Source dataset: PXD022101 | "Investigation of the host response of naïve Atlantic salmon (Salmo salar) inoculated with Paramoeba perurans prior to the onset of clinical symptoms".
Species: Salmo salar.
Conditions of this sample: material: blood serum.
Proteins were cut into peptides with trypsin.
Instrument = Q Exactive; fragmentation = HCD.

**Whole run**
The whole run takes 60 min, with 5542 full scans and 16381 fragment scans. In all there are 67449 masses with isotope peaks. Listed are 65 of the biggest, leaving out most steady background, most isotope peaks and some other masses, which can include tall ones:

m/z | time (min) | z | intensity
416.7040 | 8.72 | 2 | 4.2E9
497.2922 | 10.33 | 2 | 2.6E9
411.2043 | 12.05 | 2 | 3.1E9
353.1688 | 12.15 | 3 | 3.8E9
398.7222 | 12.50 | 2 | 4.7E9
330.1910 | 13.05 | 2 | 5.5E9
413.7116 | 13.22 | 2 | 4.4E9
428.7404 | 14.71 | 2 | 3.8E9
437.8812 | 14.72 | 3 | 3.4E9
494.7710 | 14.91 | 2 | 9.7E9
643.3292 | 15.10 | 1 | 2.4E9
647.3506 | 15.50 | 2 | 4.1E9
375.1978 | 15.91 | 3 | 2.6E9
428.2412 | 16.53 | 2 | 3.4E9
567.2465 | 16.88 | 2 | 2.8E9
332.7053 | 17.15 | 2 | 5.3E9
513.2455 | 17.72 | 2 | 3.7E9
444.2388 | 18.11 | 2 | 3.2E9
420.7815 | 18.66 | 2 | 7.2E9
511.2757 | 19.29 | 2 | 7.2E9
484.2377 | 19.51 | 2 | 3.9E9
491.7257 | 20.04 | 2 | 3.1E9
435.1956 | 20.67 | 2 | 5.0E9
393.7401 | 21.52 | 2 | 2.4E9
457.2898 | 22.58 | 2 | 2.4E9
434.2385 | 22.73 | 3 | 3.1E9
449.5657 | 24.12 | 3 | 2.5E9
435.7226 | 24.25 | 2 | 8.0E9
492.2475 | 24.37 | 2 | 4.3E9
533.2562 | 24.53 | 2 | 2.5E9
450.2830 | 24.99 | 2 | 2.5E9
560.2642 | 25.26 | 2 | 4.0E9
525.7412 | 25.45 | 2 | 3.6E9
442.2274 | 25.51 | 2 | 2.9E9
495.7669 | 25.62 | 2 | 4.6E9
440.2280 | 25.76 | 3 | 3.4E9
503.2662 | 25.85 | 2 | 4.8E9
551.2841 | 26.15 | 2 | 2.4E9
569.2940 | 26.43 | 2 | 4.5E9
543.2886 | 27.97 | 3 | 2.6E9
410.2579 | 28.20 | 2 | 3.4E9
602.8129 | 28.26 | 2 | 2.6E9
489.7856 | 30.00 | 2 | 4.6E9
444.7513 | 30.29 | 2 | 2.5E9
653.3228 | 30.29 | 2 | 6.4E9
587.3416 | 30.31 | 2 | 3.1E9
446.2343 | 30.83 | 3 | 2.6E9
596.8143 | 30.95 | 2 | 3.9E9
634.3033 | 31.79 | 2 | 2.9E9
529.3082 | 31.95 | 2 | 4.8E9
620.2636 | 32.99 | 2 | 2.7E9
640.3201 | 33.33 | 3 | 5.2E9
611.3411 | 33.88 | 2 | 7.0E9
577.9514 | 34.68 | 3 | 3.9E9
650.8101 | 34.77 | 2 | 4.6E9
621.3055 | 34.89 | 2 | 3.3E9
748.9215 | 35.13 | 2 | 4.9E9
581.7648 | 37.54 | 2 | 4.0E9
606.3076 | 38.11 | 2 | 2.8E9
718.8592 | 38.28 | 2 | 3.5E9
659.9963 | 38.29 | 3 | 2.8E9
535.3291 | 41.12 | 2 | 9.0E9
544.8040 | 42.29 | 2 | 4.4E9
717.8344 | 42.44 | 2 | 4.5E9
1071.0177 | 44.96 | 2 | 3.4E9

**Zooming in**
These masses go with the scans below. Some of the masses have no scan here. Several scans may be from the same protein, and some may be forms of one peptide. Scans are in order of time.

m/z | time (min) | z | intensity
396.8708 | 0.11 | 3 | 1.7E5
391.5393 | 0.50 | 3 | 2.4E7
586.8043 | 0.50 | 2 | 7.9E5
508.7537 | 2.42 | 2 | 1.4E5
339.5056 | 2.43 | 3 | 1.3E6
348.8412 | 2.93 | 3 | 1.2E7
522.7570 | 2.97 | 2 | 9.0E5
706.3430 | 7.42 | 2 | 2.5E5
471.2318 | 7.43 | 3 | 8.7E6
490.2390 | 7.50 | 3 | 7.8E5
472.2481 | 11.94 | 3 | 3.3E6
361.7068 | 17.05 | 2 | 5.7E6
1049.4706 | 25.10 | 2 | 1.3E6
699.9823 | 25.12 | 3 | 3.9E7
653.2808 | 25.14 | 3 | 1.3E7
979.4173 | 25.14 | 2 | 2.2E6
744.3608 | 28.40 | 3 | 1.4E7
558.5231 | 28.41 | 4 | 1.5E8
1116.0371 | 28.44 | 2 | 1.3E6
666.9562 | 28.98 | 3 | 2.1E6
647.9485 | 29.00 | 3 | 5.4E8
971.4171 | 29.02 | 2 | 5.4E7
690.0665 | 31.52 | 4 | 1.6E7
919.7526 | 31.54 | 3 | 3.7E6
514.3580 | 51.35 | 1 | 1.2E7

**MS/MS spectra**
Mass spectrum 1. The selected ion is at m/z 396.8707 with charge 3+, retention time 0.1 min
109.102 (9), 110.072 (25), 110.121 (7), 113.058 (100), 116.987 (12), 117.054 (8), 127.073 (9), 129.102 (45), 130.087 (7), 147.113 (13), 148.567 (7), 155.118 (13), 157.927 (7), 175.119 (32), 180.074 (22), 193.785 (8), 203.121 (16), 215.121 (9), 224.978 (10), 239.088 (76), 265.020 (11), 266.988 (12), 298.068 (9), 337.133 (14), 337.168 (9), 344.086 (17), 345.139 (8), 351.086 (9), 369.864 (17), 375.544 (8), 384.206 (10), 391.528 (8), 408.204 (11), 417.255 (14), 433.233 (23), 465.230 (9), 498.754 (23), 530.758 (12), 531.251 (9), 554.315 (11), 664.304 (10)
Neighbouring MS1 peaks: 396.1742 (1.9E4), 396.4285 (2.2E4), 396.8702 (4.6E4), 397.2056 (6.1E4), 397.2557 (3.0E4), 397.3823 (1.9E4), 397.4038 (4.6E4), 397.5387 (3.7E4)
Labelled peaks: 175.119: y1 +R; 417.255: y3 +NK; 554.315: y4 +H; 465.230: y7^2 +VM[Oxidation]E; 530.758: y8^2 +M; 433.233: y7-64^2; 498.754: y8-64^2; 110.072: immonium H
Interpretation: KMVM[Oxidation]EHNKR - highly likely
From: Cystein proteinase inhibitor protein salarin (salarin, Q70SU8)

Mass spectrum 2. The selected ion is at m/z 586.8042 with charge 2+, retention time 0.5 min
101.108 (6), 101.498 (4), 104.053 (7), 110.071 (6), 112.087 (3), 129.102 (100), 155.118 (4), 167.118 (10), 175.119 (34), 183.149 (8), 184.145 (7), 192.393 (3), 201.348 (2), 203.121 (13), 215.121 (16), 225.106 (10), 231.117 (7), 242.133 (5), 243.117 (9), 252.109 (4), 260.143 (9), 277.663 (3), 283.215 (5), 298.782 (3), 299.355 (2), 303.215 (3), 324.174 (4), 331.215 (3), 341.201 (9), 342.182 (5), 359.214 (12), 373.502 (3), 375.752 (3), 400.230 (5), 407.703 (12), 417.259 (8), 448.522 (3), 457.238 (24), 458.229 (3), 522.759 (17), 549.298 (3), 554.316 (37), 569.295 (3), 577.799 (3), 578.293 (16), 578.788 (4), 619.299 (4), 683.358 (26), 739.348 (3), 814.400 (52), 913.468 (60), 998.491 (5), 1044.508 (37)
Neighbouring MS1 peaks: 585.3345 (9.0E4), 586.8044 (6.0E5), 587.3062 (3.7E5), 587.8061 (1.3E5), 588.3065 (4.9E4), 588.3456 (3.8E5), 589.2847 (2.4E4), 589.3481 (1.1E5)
Against scan 1, this peptide measures about 16.00 Da lighter. Recurring here: that scan's y1, y3 and y4. Moved by the same mass, divided by the ion's charge: that scan's y7^2 to 457.238, y8^2 to 522.759.
Labelled peaks: 175.119: y1 +R; 303.215: y2 +K; 417.259: y3 +N; 554.316: y4 +H; 277.663: y4^2; 683.358: y5 +E; 342.182: y5^2; 814.400: y6 +M; 407.703: y6^2; 913.468: y7 +V; 457.238: y7^2; 1044.508: y8 +M; 522.759: y8^2; 260.143: b2 +KM; 359.214: b3 +V; 619.299: b5 +ME; 998.491: b8 +HNK; 400.230: y3-17; 242.133: b2-18; 243.117: b2-17; 341.201: b3-18; 101.108: a1; 331.215: a3; 577.799: precursor-18^2; 578.293: precursor-17^2; 203.121: internal MV-28; 231.117: internal MV; 252.109: internal HN; 104.053: immonium M; 110.071: immonium H; 112.087: immonium R-17
Interpretation: KMVMEHNKR - almost certain
From: Cystein proteinase inhibitor protein salarin (salarin, Q70SU8)

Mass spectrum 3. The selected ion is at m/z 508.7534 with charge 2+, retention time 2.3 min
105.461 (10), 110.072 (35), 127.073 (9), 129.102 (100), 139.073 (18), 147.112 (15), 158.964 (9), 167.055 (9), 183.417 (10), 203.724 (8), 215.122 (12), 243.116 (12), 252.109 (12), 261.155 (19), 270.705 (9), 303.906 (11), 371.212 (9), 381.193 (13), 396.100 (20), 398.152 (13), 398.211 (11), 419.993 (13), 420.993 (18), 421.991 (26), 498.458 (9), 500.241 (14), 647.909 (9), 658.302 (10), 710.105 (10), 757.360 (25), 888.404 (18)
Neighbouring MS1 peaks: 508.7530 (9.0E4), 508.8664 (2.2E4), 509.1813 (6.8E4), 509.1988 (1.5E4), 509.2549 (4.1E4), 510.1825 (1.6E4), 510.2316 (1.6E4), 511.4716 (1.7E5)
Against scan 2, the neutral mass is about 156.10 Da lighter. Shifted by that mass: that scan's y2 to 147.112 (y1 here), y3 to 261.155 (y2 here), y4 to 398.211 (y3 here), y6 to 658.302 (y5 here), y7 to 757.360 (y6 here).
Labelled peaks: 147.112: y1 +K; 261.155: y2 +N; 398.211: y3 +H; 658.302: y5 +ME; 757.360: y6 +V; 888.404: y7 +M; 129.102: y1-18; 381.193: y3-17; 243.116: b2-17; 500.241: precursor-17^2; 110.072: immonium H
Interpretation: KMVMEHNK - almost certain
From: Cystein proteinase inhibitor protein salarin (salarin, Q70SU8)

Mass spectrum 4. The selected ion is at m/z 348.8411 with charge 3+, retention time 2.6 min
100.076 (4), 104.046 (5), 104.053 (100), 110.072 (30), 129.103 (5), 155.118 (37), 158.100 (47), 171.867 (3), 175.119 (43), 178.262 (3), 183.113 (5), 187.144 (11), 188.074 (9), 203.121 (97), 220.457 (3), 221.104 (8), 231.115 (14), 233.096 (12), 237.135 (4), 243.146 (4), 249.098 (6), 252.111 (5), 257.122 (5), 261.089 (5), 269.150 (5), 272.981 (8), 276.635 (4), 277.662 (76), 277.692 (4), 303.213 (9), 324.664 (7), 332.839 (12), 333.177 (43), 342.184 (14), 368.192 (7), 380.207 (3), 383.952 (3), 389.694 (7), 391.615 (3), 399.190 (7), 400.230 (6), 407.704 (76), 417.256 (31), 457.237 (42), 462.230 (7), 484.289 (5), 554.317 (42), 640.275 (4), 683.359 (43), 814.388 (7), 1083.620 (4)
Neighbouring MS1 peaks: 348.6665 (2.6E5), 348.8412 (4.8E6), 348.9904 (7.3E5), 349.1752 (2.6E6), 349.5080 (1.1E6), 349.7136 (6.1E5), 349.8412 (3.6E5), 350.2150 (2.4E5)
Relative to scan 2, this peptide measures about 128.09 Da lighter. Shared peaks include that scan's y2, y3, y4, y4^2, y5, y5^2, y6^2 and y7^2. Shifted by that mass: scan 2's b3 to 231.115 (b2 here).
Labelled peaks: 175.119: y1 +R; 303.213: y2 +K; 417.256: y3 +N; 554.317: y4 +H; 277.662: y4^2; 683.359: y5 +E; 342.184: y5^2; 407.704: y6^2 +M; 457.237: y7^2 +V; 231.115: b2 +MV; 400.230: y3-17; 269.150: y4-17^2; 333.177: y5-18^2; 399.190: y6-17^2; 203.121: a2; 233.096: internal ME-28; 243.146: internal NK; 252.111: internal HN; 261.089: internal ME; 380.207: internal HNK; 104.053: immonium M; 110.072: immonium H
Interpretation: MVMEHNKR - almost certain
From: Cystein proteinase inhibitor protein salarin (salarin, Q70SU8)

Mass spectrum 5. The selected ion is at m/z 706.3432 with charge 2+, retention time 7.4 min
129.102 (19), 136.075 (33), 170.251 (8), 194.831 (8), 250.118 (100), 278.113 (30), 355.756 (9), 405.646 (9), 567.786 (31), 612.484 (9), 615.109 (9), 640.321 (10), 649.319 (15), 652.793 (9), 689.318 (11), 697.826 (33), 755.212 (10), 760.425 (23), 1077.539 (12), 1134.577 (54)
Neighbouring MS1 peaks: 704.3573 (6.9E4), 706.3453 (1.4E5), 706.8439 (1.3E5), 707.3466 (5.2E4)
Labelled peaks: 760.425: y6; 1077.539: y9 +STE; 1134.577: y10 +G; 567.786: y10^2; 649.319: y11^2 +Y; 278.113: b2 +NY; 129.102: y1-18; 640.321: y11-18^2; 250.118: a2; 697.826: precursor-17^2; 136.075: immonium Y
Interpretation: NYGSTEEEAKRK - highly likely
From: Cystein proteinase inhibitor protein salarin (salarin, Q70SU8)

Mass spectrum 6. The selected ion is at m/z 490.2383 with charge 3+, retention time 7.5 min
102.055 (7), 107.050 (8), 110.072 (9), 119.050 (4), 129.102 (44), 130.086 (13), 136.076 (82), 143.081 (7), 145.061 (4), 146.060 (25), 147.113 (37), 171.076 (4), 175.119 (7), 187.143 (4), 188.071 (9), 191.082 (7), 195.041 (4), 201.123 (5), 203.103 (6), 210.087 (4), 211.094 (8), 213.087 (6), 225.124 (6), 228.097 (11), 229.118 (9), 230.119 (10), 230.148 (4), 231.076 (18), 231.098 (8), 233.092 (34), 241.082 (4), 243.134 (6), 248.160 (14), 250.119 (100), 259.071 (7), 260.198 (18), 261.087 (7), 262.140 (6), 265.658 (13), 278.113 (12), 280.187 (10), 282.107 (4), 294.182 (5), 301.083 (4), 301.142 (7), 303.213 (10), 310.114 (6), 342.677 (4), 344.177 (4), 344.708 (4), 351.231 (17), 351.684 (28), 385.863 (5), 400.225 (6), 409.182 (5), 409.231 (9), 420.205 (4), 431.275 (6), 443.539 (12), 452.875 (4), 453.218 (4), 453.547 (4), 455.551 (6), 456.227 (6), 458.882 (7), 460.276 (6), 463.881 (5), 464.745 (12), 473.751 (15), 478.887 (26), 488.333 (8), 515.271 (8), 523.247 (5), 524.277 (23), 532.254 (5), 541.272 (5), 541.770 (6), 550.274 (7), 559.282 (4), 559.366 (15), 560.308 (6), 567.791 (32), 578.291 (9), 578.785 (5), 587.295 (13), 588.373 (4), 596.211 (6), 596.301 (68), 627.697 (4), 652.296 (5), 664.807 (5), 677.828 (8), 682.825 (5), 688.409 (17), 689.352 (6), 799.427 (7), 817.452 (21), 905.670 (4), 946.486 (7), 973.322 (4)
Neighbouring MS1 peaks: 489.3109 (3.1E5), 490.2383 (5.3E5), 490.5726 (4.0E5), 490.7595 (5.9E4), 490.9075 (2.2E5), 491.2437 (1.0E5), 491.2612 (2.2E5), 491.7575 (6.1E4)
Against scan 5, the neutral mass is about 57.02 Da heavier. Shared peaks include scan 5's b2. Shifted by that mass, divided by the ion's charge: that scan's y6 to 817.452, y10^2 to 596.301, y11^2 to 677.828.
Labelled peaks: 147.113: y1 +K; 303.213: y2 +R; 488.333: y3 +K[Carbamidomethyl]; 559.366: y4 +A; 280.187: y4^2; 688.409: y5 +E; 344.708: y5^2; 817.452: y6 +E; 409.231: y6^2; 946.486: y7 +E; 473.751: y7^2; 524.277: y8^2 +T; 567.791: y9^2 +S; 596.301: y10^2 +G; 677.828: y11^2 +Y; 278.113: b2 +NY; 129.102: y1-18; 130.086: y1-17; 400.225: y6-18^2; 464.745: y7-18^2; 515.271: y8-18^2; 559.282: y9-17^2; 587.295: y10-18^2; 261.087: b2-17; 250.119: a2; 145.061: internal GS; 203.103: internal TE-28; 213.087: internal TE-18; 231.098: internal TE; 102.055: immonium E; 136.076: immonium Y
Interpretation: NYGSTEEEAK[Carbamidomethyl]RK - highly likely
From: Cystein proteinase inhibitor protein salarin (salarin, Q70SU8)

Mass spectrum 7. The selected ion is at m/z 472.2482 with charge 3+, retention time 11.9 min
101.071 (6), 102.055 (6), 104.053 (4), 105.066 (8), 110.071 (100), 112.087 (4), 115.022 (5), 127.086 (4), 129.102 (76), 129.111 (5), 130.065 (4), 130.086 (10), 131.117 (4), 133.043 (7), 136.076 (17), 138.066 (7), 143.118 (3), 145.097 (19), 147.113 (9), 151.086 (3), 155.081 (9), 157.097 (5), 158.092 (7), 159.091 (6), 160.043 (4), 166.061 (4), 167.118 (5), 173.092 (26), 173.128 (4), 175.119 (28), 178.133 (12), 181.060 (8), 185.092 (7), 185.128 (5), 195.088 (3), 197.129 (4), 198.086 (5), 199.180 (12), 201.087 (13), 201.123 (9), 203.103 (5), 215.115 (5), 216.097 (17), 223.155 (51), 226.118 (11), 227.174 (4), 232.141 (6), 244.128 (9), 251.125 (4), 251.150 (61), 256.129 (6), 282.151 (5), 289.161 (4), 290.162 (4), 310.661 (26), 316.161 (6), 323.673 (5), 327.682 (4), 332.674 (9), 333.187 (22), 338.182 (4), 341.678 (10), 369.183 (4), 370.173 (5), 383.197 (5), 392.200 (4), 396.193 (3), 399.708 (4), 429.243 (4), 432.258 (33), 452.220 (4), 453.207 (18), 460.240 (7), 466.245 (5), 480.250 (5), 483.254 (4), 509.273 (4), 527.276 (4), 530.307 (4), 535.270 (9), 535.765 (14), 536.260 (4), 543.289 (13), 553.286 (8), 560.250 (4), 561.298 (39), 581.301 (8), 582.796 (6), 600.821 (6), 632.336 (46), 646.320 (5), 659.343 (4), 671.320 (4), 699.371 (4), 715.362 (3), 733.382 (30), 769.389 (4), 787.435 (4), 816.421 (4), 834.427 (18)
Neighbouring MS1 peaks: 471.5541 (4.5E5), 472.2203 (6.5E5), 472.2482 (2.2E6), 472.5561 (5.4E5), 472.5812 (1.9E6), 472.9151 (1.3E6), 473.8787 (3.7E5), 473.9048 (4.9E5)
Labelled peaks: 175.119: y1 +R; 232.141: y2 +G; 333.187: y3 +T; 432.258: y4 +V; 561.298: y5 +E; 632.336: y6 +A; 733.382: y7 +T; 834.427: y8 +T; 582.796: y11^2 +SDK; 251.150: b2 +HL; 338.182: b3 +S; 453.207: b4 +D; 581.301: b5 +K; 341.678: b6^2 +T; 392.200: b7^2 +T; 158.092: y1-17; 215.115: y2-17; 316.161: y3-17; 543.289: y5-18; 715.362: y7-18; 816.421: y8-18; 282.151: b5-18^2; 332.674: b6-18^2; 383.197: b7-18^2; 223.155: a2; 466.245: precursor-18^3; 145.097: internal TA-28; 155.081: internal TA-18; 173.092: internal TA; 173.128: internal LS-28; 185.092: internal TT-18; 201.087: internal AE; 201.123: internal LS; 203.103: internal TT; 244.128: internal DK; 102.055: immonium E; 110.071: immonium H; 112.087: immonium R-17
Interpretation: HLSDKTTAEVTGR - almost certain
From: Cystein proteinase inhibitor protein salarin (salarin, Q70SU8)

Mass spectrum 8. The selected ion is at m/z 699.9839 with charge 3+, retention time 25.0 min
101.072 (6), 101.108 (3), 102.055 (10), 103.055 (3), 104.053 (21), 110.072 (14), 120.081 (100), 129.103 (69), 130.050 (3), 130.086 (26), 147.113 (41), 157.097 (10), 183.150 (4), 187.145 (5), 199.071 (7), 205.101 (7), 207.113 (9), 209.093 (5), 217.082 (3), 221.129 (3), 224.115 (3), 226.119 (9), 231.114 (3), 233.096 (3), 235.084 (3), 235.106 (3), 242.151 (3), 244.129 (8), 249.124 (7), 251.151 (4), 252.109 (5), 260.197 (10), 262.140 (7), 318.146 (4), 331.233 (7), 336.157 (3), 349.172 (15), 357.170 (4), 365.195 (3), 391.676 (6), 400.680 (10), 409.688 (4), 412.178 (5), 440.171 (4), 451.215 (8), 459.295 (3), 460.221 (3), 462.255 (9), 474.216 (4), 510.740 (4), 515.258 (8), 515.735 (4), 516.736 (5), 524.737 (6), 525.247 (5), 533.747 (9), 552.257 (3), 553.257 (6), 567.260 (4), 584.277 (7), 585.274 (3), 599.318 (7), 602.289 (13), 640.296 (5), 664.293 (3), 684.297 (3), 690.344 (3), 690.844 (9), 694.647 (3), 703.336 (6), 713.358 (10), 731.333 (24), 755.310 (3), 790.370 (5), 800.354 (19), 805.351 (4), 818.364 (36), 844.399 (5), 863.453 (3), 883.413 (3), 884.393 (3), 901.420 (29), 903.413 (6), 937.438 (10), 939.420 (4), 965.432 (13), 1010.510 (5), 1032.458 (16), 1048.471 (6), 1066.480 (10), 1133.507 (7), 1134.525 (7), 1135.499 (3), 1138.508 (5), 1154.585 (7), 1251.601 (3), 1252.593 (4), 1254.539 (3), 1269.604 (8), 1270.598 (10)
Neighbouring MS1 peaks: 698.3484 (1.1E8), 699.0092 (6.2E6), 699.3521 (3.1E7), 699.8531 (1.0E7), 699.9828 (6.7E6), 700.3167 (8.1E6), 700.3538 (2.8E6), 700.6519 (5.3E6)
Labelled peaks: 147.113: y1 +K; 262.140: y2 +D; 349.172: y3 +S; 462.255: y4 +L; 599.318: y5 +H; 713.358: y6 +N; 844.399: y7 +M; 901.420: y8 +G; 451.215: y8^2; 1032.458: y9 +M; 516.736: y9^2; 1133.507: y10 +T; 567.260: y10^2; 515.258: b5; 602.289: b6 +S; 731.333: b7 +E; 818.364: b8 +S; 409.688: b8^2; 965.432: b9 +F; 1066.480: b10 +T; 533.747: b10^2; 1254.539: b12 +MG; 129.103: y1-18; 130.086: y1-17; 244.129: y2-18; 883.413: y8-18; 884.393: y8-17; 249.124: b5-18^2; 584.277: b6-18; 800.354: b8-18; 400.680: b8-18^2; 474.216: b9-18^2; 1048.471: b10-18; 524.737: b10-18^2; 703.336: a7; 790.370: a8; 937.438: a9; 199.071: internal SE-18; 205.101: internal TM-28; 207.113: internal SF-28; 217.082: internal SE; 224.115: internal NH-28; 233.096: internal TM; 235.106: internal SF; 251.151: internal HL; 252.109: internal NH; 318.146: internal SFT-18; 336.157: internal SFT; 365.195: internal NHL; 440.171: internal GMNH; 101.108: immonium K; 102.055: immonium E; 104.053: immonium M; 110.072: immonium H; 120.081: immonium F
Interpretation: RAETGSESFTMGMNHLSDK - almost certain
From: Cystein proteinase inhibitor protein salarin (salarin, Q70SU8)

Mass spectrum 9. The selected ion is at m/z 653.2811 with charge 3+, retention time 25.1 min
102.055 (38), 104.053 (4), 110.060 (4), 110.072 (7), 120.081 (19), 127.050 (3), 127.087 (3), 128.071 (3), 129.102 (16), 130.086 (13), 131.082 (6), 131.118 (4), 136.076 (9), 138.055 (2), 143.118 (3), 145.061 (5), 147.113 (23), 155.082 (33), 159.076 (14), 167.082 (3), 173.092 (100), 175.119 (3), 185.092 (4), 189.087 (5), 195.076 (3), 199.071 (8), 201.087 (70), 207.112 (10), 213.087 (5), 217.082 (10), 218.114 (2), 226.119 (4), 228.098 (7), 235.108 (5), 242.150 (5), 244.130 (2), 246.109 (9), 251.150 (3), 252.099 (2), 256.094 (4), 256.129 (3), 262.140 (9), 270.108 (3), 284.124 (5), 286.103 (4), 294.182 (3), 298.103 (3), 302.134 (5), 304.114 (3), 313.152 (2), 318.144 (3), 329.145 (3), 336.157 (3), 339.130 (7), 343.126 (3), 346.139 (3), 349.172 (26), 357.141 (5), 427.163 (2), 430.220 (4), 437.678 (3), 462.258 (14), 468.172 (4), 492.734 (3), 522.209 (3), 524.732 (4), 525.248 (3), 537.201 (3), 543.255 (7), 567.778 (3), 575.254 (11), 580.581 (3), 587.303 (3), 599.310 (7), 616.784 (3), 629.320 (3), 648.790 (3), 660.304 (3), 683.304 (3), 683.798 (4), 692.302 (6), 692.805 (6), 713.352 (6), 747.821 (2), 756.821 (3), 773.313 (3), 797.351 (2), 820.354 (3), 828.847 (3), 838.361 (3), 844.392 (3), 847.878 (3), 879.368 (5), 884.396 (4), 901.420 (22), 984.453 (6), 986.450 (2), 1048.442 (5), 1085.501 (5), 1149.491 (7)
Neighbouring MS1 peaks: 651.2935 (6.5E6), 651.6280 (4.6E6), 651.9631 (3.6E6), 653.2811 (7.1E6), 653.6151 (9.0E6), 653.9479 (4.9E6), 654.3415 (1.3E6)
Against scan 8, the neutral mass is about 140.11 Da lighter. Recurring here: that scan's y1, y2, y3, y4, y5, y6, y7 and y8.
Labelled peaks: 147.113: y1 +K; 262.140: y2 +D; 349.172: y3 +S; 462.258: y4 +L; 599.310: y5 +H; 713.352: y6 +N; 844.392: y7 +M; 901.420: y8 +G; 1048.442: y9 +M[Oxidation]; 524.732: y9^2; 1149.491: y10 +T; 575.254: y10^2; 648.790: y11^2 +F; 692.302: y12^2 +S; 756.821: y13^2 +E; 828.847: y15^2 +GS; 879.368: y16^2 +T; 201.087: b2 +AE; 302.134: b3 +T; 129.102: y1-18; 130.086: y1-17; 244.130: y2-18; 884.396: y8-17; 984.453: y9-64; 492.734: y9-64^2; 1085.501: y10-64; 543.255: y10-64^2; 660.304: y12-64^2; 683.304: y12-18^2; 683.798: y12-17^2; 747.821: y13-18^2; 820.354: y15-17^2; 284.124: b3-18; 173.092: a2; 127.050: internal GS-18; 131.082: internal TG-28; 145.061: internal GS; 159.076: internal TG; 189.087: internal SE-28; 199.071: internal SE-18; 207.112: internal SF-28; 217.082: internal SE; 228.098: internal TGS-18; 235.108: internal SF; 246.109: internal TGS; 251.150: internal HL; 286.103: internal SES-18; 304.114: internal SES; 318.144: internal SFT-18; 336.157: internal SFT; 102.055: immonium E; 104.053: immonium M; 110.072: immonium H; 120.081: immonium F; 692.805: y12^2 M+1
Interpretation: AETGSESFTM[Oxidation]GMNHLSDK - almost certain
From: Cystein proteinase inhibitor protein salarin (salarin, Q70SU8)

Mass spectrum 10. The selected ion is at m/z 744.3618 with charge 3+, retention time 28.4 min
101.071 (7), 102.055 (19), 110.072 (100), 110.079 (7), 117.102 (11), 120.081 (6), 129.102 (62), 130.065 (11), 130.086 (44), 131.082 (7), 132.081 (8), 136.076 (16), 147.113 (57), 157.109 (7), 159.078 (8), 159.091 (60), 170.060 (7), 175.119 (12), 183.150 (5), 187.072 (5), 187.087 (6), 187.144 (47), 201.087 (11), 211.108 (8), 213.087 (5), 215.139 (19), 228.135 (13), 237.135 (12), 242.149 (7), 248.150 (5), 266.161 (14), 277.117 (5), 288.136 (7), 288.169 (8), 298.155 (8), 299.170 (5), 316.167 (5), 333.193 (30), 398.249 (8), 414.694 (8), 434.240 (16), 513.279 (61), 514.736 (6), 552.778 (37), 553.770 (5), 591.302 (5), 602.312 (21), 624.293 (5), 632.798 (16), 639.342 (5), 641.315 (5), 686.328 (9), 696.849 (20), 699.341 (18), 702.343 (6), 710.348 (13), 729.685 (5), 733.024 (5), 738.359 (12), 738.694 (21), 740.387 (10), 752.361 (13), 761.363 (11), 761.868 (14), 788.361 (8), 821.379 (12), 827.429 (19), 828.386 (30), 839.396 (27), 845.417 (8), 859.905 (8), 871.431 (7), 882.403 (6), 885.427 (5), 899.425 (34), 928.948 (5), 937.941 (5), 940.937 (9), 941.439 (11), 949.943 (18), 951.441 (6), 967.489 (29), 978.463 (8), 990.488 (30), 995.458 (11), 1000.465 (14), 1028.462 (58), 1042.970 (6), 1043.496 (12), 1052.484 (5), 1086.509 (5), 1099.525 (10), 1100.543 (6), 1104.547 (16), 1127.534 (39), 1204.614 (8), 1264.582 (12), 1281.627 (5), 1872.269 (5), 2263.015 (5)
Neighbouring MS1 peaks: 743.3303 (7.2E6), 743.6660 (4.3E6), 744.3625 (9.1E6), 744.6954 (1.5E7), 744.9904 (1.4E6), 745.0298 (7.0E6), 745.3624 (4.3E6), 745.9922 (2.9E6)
Labelled peaks: 147.113: y1 +K; 333.193: y2 +W; 434.240: y3 +T; 710.348: y5 +FE; 839.396: y6 +E; 967.489: y7 +K; 1104.547: y8 +H; 552.778: y8^2; 602.312: y9^2 +V; 702.343: y11^2 +AE; 859.905: y14^2 +GEE; 398.249: b3 +RLQ; 513.279: b4 +D; 699.341: b6 +GE; 828.386: b7 +E; 414.694: b7^2; 899.425: b8 +A; 1028.462: b9 +E; 514.736: b9^2; 1127.534: b10 +V; 1264.582: b11 +H; 632.798: b11^2; 696.849: b12^2 +K; 761.363: b13^2 +E; 949.943: b16^2 +FET; 129.102: y1-18; 130.086: y1-17; 316.167: y2-17; 821.379: y6-18; 882.403: b8-17; 624.293: b11-17^2; 752.361: b13-18^2; 940.937: b16-18^2; 941.439: b16-17^2; 871.431: a8; 1000.465: a9; 738.359: precursor-18^3; 738.694: precursor-17^3; 159.078: internal GE-28; 187.072: internal GE; 201.087: internal EA; 237.135: internal VH; 242.149: internal LQ; 266.161: internal HK; 277.117: internal EF; 288.136: internal TW; 101.071: immonium Q; 102.055: immonium E; 110.072: immonium H; 120.081: immonium F; 159.091: immonium W; 761.868: b13^2 M+1
Interpretation: RLQDGEEAEVHKEFETWK - almost certain
From: Cystein proteinase inhibitor protein salarin (salarin, Q70SU8)

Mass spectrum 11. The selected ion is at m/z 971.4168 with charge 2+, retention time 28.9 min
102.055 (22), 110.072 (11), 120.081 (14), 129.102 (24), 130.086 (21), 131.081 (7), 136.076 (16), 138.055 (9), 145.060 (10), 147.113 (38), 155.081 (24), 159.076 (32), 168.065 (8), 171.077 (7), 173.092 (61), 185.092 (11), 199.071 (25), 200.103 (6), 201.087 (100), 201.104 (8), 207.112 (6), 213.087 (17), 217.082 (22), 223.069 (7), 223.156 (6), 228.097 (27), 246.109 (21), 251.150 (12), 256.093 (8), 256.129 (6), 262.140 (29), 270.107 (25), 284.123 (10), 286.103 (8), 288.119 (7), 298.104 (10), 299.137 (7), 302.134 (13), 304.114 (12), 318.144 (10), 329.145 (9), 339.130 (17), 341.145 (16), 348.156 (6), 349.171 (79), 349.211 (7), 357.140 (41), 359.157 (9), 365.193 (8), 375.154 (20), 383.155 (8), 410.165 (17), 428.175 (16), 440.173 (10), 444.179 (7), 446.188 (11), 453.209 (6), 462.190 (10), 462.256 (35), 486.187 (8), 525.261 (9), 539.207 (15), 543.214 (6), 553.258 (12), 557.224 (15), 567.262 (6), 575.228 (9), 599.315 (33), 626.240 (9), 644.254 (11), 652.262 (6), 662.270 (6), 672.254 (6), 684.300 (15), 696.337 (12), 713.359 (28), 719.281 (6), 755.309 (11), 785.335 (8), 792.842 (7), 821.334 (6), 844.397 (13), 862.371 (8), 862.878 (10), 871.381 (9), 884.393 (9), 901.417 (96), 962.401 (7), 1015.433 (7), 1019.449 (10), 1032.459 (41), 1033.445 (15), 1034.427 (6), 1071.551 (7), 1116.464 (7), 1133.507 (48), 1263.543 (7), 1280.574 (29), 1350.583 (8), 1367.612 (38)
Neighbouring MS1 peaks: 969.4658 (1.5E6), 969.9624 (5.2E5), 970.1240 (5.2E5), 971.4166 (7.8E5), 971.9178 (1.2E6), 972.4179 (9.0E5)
Relative to scan 9, this peptide measures about 16.00 Da lighter. Recurring here: that scan's y1, y2, y3, y4, y5, y6, y7 and y8. Shifted by that mass, divided by the ion's charge: that scan's y9 to 1032.459, y10 to 1133.507, y10^2 to 567.262, y12^2 to 684.300, y16^2 to 871.381.
Labelled peaks: 147.113: y1 +K; 262.140: y2 +D; 349.171: y3 +S; 462.256: y4 +L; 599.315: y5 +H; 713.359: y6 +N; 844.397: y7 +M; 901.417: y8 +G; 1032.459: y9 +M; 1133.507: y10 +T; 567.262: y10^2; 1280.574: y11 +F; 1367.612: y12 +S; 684.300: y12^2; 871.381: y16^2; 201.087: b2 +AE; 302.134: b3 +T; 359.157: b4 +G; 446.188: b5 +S; 575.228: b6 +E; 129.102: y1-18; 130.086: y1-17; 696.337: y6-17; 884.393: y8-17; 1015.433: y9-17; 1263.543: y11-17; 1350.583: y12-17; 862.371: y16-18^2; 284.123: b3-18; 341.145: b4-18; 428.175: b5-18; 557.224: b6-18; 644.254: b7-18; 173.092: a2; 131.081: internal TG-28; 145.060: internal GS; 159.076: internal TG; 199.071: internal SE-18; 217.082: internal SE; 223.156: internal HL-28; 228.097: internal TGS-18; 246.109: internal TGS; 251.150: internal HL; 270.107: internal ETG-18; 286.103: internal SES-18; 288.119: internal ETG; 304.114: internal SES; 365.193: internal NHL; 375.154: internal ETGS; 440.173: internal GMNH; 453.209: internal HLSD; 102.055: immonium E; 110.072: immonium H; 120.081: immonium F; 862.878: y16-18^2 M+1
Interpretation: AETGSESFTMGMNHLSDK - almost certain
From: Cystein proteinase inhibitor protein salarin (salarin, Q70SU8)

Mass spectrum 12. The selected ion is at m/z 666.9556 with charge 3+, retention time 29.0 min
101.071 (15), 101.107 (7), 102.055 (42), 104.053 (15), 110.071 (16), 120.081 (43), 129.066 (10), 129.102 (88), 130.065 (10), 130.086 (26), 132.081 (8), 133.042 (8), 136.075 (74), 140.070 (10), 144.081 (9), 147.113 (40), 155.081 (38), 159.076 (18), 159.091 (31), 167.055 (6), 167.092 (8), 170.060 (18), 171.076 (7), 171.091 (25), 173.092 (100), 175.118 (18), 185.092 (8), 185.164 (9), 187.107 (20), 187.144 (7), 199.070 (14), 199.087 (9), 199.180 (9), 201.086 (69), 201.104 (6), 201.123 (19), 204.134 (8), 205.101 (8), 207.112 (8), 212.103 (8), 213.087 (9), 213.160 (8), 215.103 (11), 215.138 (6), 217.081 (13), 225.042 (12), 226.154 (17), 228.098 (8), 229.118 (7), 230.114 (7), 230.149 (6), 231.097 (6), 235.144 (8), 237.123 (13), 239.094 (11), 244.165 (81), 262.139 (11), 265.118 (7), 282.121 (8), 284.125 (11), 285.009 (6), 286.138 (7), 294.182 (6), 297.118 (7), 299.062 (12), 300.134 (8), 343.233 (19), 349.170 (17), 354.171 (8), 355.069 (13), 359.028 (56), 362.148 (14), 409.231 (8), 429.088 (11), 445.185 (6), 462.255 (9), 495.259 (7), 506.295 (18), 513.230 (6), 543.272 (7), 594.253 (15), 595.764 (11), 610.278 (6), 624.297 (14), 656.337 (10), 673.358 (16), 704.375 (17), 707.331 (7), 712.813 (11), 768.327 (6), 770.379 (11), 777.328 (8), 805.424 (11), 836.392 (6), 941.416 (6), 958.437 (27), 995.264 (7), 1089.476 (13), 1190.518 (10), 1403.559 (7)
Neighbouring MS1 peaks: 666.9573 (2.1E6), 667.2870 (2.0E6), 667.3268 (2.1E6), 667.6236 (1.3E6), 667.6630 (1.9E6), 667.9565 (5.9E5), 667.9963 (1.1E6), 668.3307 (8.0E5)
Relative to scan 11, the neutral mass is about 57.03 Da heavier. The peaks in common include that scan's b2, y1, y2, y3 and y4. Moved by the same mass: scan 11's y5 to 656.337, y6 to 770.379, y8 to 958.437, y9 to 1089.476, y10 to 1190.518.
Labelled peaks: 147.113: y1 +K; 262.139: y2 +D; 349.170: y3 +S; 462.255: y4 +L; 656.337: y5 +H[Carbamidomethyl]; 770.379: y6 +N; 958.437: y8 +GM; 1089.476: y9 +M; 1190.518: y10 +T; 595.764: y10^2; 712.813: y12^2 +SF; 777.328: y13^2 +E; 201.086: b2 +AE; 129.102: y1-18; 130.086: y1-17; 941.416: y8-17; 768.327: y13-18^2; 284.125: b3-18; 173.092: a2; 101.107: immonium K; 102.055: immonium E; 104.053: immonium M; 110.071: immonium H; 120.081: immonium F
Interpretation: AETGSESFTMGMNH[Carbamidomethyl]LSDK - highly likely
From: Cystein proteinase inhibitor protein salarin (salarin, Q70SU8)

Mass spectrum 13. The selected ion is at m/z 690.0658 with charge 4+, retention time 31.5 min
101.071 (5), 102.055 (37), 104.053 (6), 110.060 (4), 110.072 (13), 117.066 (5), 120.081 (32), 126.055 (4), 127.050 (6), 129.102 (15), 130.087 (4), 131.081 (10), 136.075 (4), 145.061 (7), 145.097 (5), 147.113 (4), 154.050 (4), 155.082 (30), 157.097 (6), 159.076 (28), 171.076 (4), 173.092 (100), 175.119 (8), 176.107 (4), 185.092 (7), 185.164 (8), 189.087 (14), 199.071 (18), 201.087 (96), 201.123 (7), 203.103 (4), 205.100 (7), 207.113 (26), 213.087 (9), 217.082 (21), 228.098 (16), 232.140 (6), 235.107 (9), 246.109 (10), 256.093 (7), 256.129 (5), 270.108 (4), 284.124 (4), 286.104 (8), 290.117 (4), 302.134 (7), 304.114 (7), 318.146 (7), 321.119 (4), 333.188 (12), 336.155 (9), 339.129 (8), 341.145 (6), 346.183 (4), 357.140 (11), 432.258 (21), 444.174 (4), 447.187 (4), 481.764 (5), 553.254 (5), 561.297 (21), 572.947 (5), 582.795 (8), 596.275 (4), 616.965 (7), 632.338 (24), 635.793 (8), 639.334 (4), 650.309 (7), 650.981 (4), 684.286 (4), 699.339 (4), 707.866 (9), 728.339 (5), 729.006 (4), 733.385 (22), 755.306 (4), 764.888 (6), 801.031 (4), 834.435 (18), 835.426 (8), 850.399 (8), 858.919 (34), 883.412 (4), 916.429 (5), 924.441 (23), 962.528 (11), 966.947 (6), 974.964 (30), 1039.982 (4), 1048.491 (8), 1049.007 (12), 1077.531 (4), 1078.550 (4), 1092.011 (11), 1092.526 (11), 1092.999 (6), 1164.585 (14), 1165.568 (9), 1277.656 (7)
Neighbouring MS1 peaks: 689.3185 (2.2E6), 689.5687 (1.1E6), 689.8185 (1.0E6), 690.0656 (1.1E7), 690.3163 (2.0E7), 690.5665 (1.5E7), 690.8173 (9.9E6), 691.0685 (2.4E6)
Against scan 12, this peptide measures about 758.39 Da heavier. Recurring here: that scan's b2. Shifted by that mass, divided by the ion's charge: that scan's y10^2 to 974.964 (y18^2 here), y12^2 to 1092.011 (y20^2 here).
Labelled peaks: 175.119: y1 +R; 232.140: y2 +G; 333.188: y3 +T; 432.258: y4 +V; 561.297: y5 +E; 632.338: y6 +A; 733.385: y7 +T; 834.435: y8 +T; 962.528: y9 +K; 481.764: y9^2; 1164.585: y11 +SD; 582.795: y11^2; 1277.656: y12 +L; 639.334: y12^2; 707.866: y13^2 +H; 764.888: y14^2 +N; 858.919: y16^2 +GM; 572.947: y16^3; 924.441: y17^2 +M; 974.964: y18^2 +T; 650.309: y18^3; 1048.491: y19^2 +F; 699.339: y19^3; 1092.011: y20^2 +S; 728.339: y20^3; 201.087: b2 +AE; 302.134: b3 +T; 850.399: y16-17^2; 1039.982: y19-17^2; 284.124: b3-18; 341.145: b4-18; 173.092: a2; 117.066: internal GS-28; 127.050: internal GS-18; 131.081: internal TG-28; 145.061: internal GS; 159.076: internal TG; 185.092: internal TT-18; 189.087: internal SE-28; 199.071: internal SE-18; 201.123: internal LS; 203.103: internal TT; 207.113: internal SF-28; 217.082: internal SE; 228.098: internal TGS-18; 235.107: internal SF; 246.109: internal TGS; 286.104: internal SES-18; 290.117: internal TMG; 304.114: internal SES; 318.146: internal SFT-18; 336.155: internal SFT; 102.055: immonium E; 104.053: immonium M; 110.072: immonium H; 120.081: immonium F
Interpretation: AETGSESFTMGMNHLSDKTTAEVTGR - almost certain
From: Cystein proteinase inhibitor protein salarin (salarin, Q70SU8)

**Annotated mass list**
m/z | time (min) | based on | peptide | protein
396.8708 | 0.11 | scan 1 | KMVM[Oxidation]EHNKR | salarin
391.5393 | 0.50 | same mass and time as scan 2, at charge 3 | KMVMEHNKR | salarin
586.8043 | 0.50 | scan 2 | KMVMEHNKR | salarin
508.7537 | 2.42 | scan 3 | KMVMEHNK | salarin
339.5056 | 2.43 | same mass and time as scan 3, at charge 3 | KMVMEHNK | salarin
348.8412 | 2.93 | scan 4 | MVMEHNKR | salarin
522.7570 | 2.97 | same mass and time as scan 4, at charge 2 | MVMEHNKR | salarin
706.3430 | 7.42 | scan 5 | NYGSTEEEAKRK | salarin
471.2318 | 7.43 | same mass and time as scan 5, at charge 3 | NYGSTEEEAKRK | salarin
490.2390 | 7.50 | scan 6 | NYGSTEEEAK[Carbamidomethyl]RK | salarin
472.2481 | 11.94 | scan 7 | HLSDKTTAEVTGR | salarin
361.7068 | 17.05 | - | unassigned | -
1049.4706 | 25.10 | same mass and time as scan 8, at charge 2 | RAETGSESFTMGMNHLSDK | salarin
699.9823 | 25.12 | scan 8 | RAETGSESFTMGMNHLSDK | salarin
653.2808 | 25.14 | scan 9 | AETGSESFTM[Oxidation]GMNHLSDK | salarin
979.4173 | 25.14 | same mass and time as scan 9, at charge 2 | AETGSESFTM[Oxidation]GMNHLSDK | salarin
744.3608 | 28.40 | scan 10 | RLQDGEEAEVHKEFETWK | salarin
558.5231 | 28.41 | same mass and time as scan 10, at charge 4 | RLQDGEEAEVHKEFETWK | salarin
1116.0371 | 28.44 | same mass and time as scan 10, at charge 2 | RLQDGEEAEVHKEFETWK | salarin
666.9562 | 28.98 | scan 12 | AETGSESFTMGMNH[Carbamidomethyl]LSDK | salarin
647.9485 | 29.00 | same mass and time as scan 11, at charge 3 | AETGSESFTMGMNHLSDK | salarin
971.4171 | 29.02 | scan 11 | AETGSESFTMGMNHLSDK | salarin
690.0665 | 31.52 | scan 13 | AETGSESFTMGMNHLSDKTTAEVTGR | salarin
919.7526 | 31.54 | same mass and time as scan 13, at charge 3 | AETGSESFTMGMNHLSDKTTAEVTGR | salarin
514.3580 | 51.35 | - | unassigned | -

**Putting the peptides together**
- Scans 1, 2, 3, 4, 5, 6, 7, 8, 9, 10, 11, 12 and 13: 9 peptides of Cystein proteinase inhibitor protein salarin (salarin, Q70SU8). These scans cover residues 207-218, 234-278 and 303-311 of its 342 residues.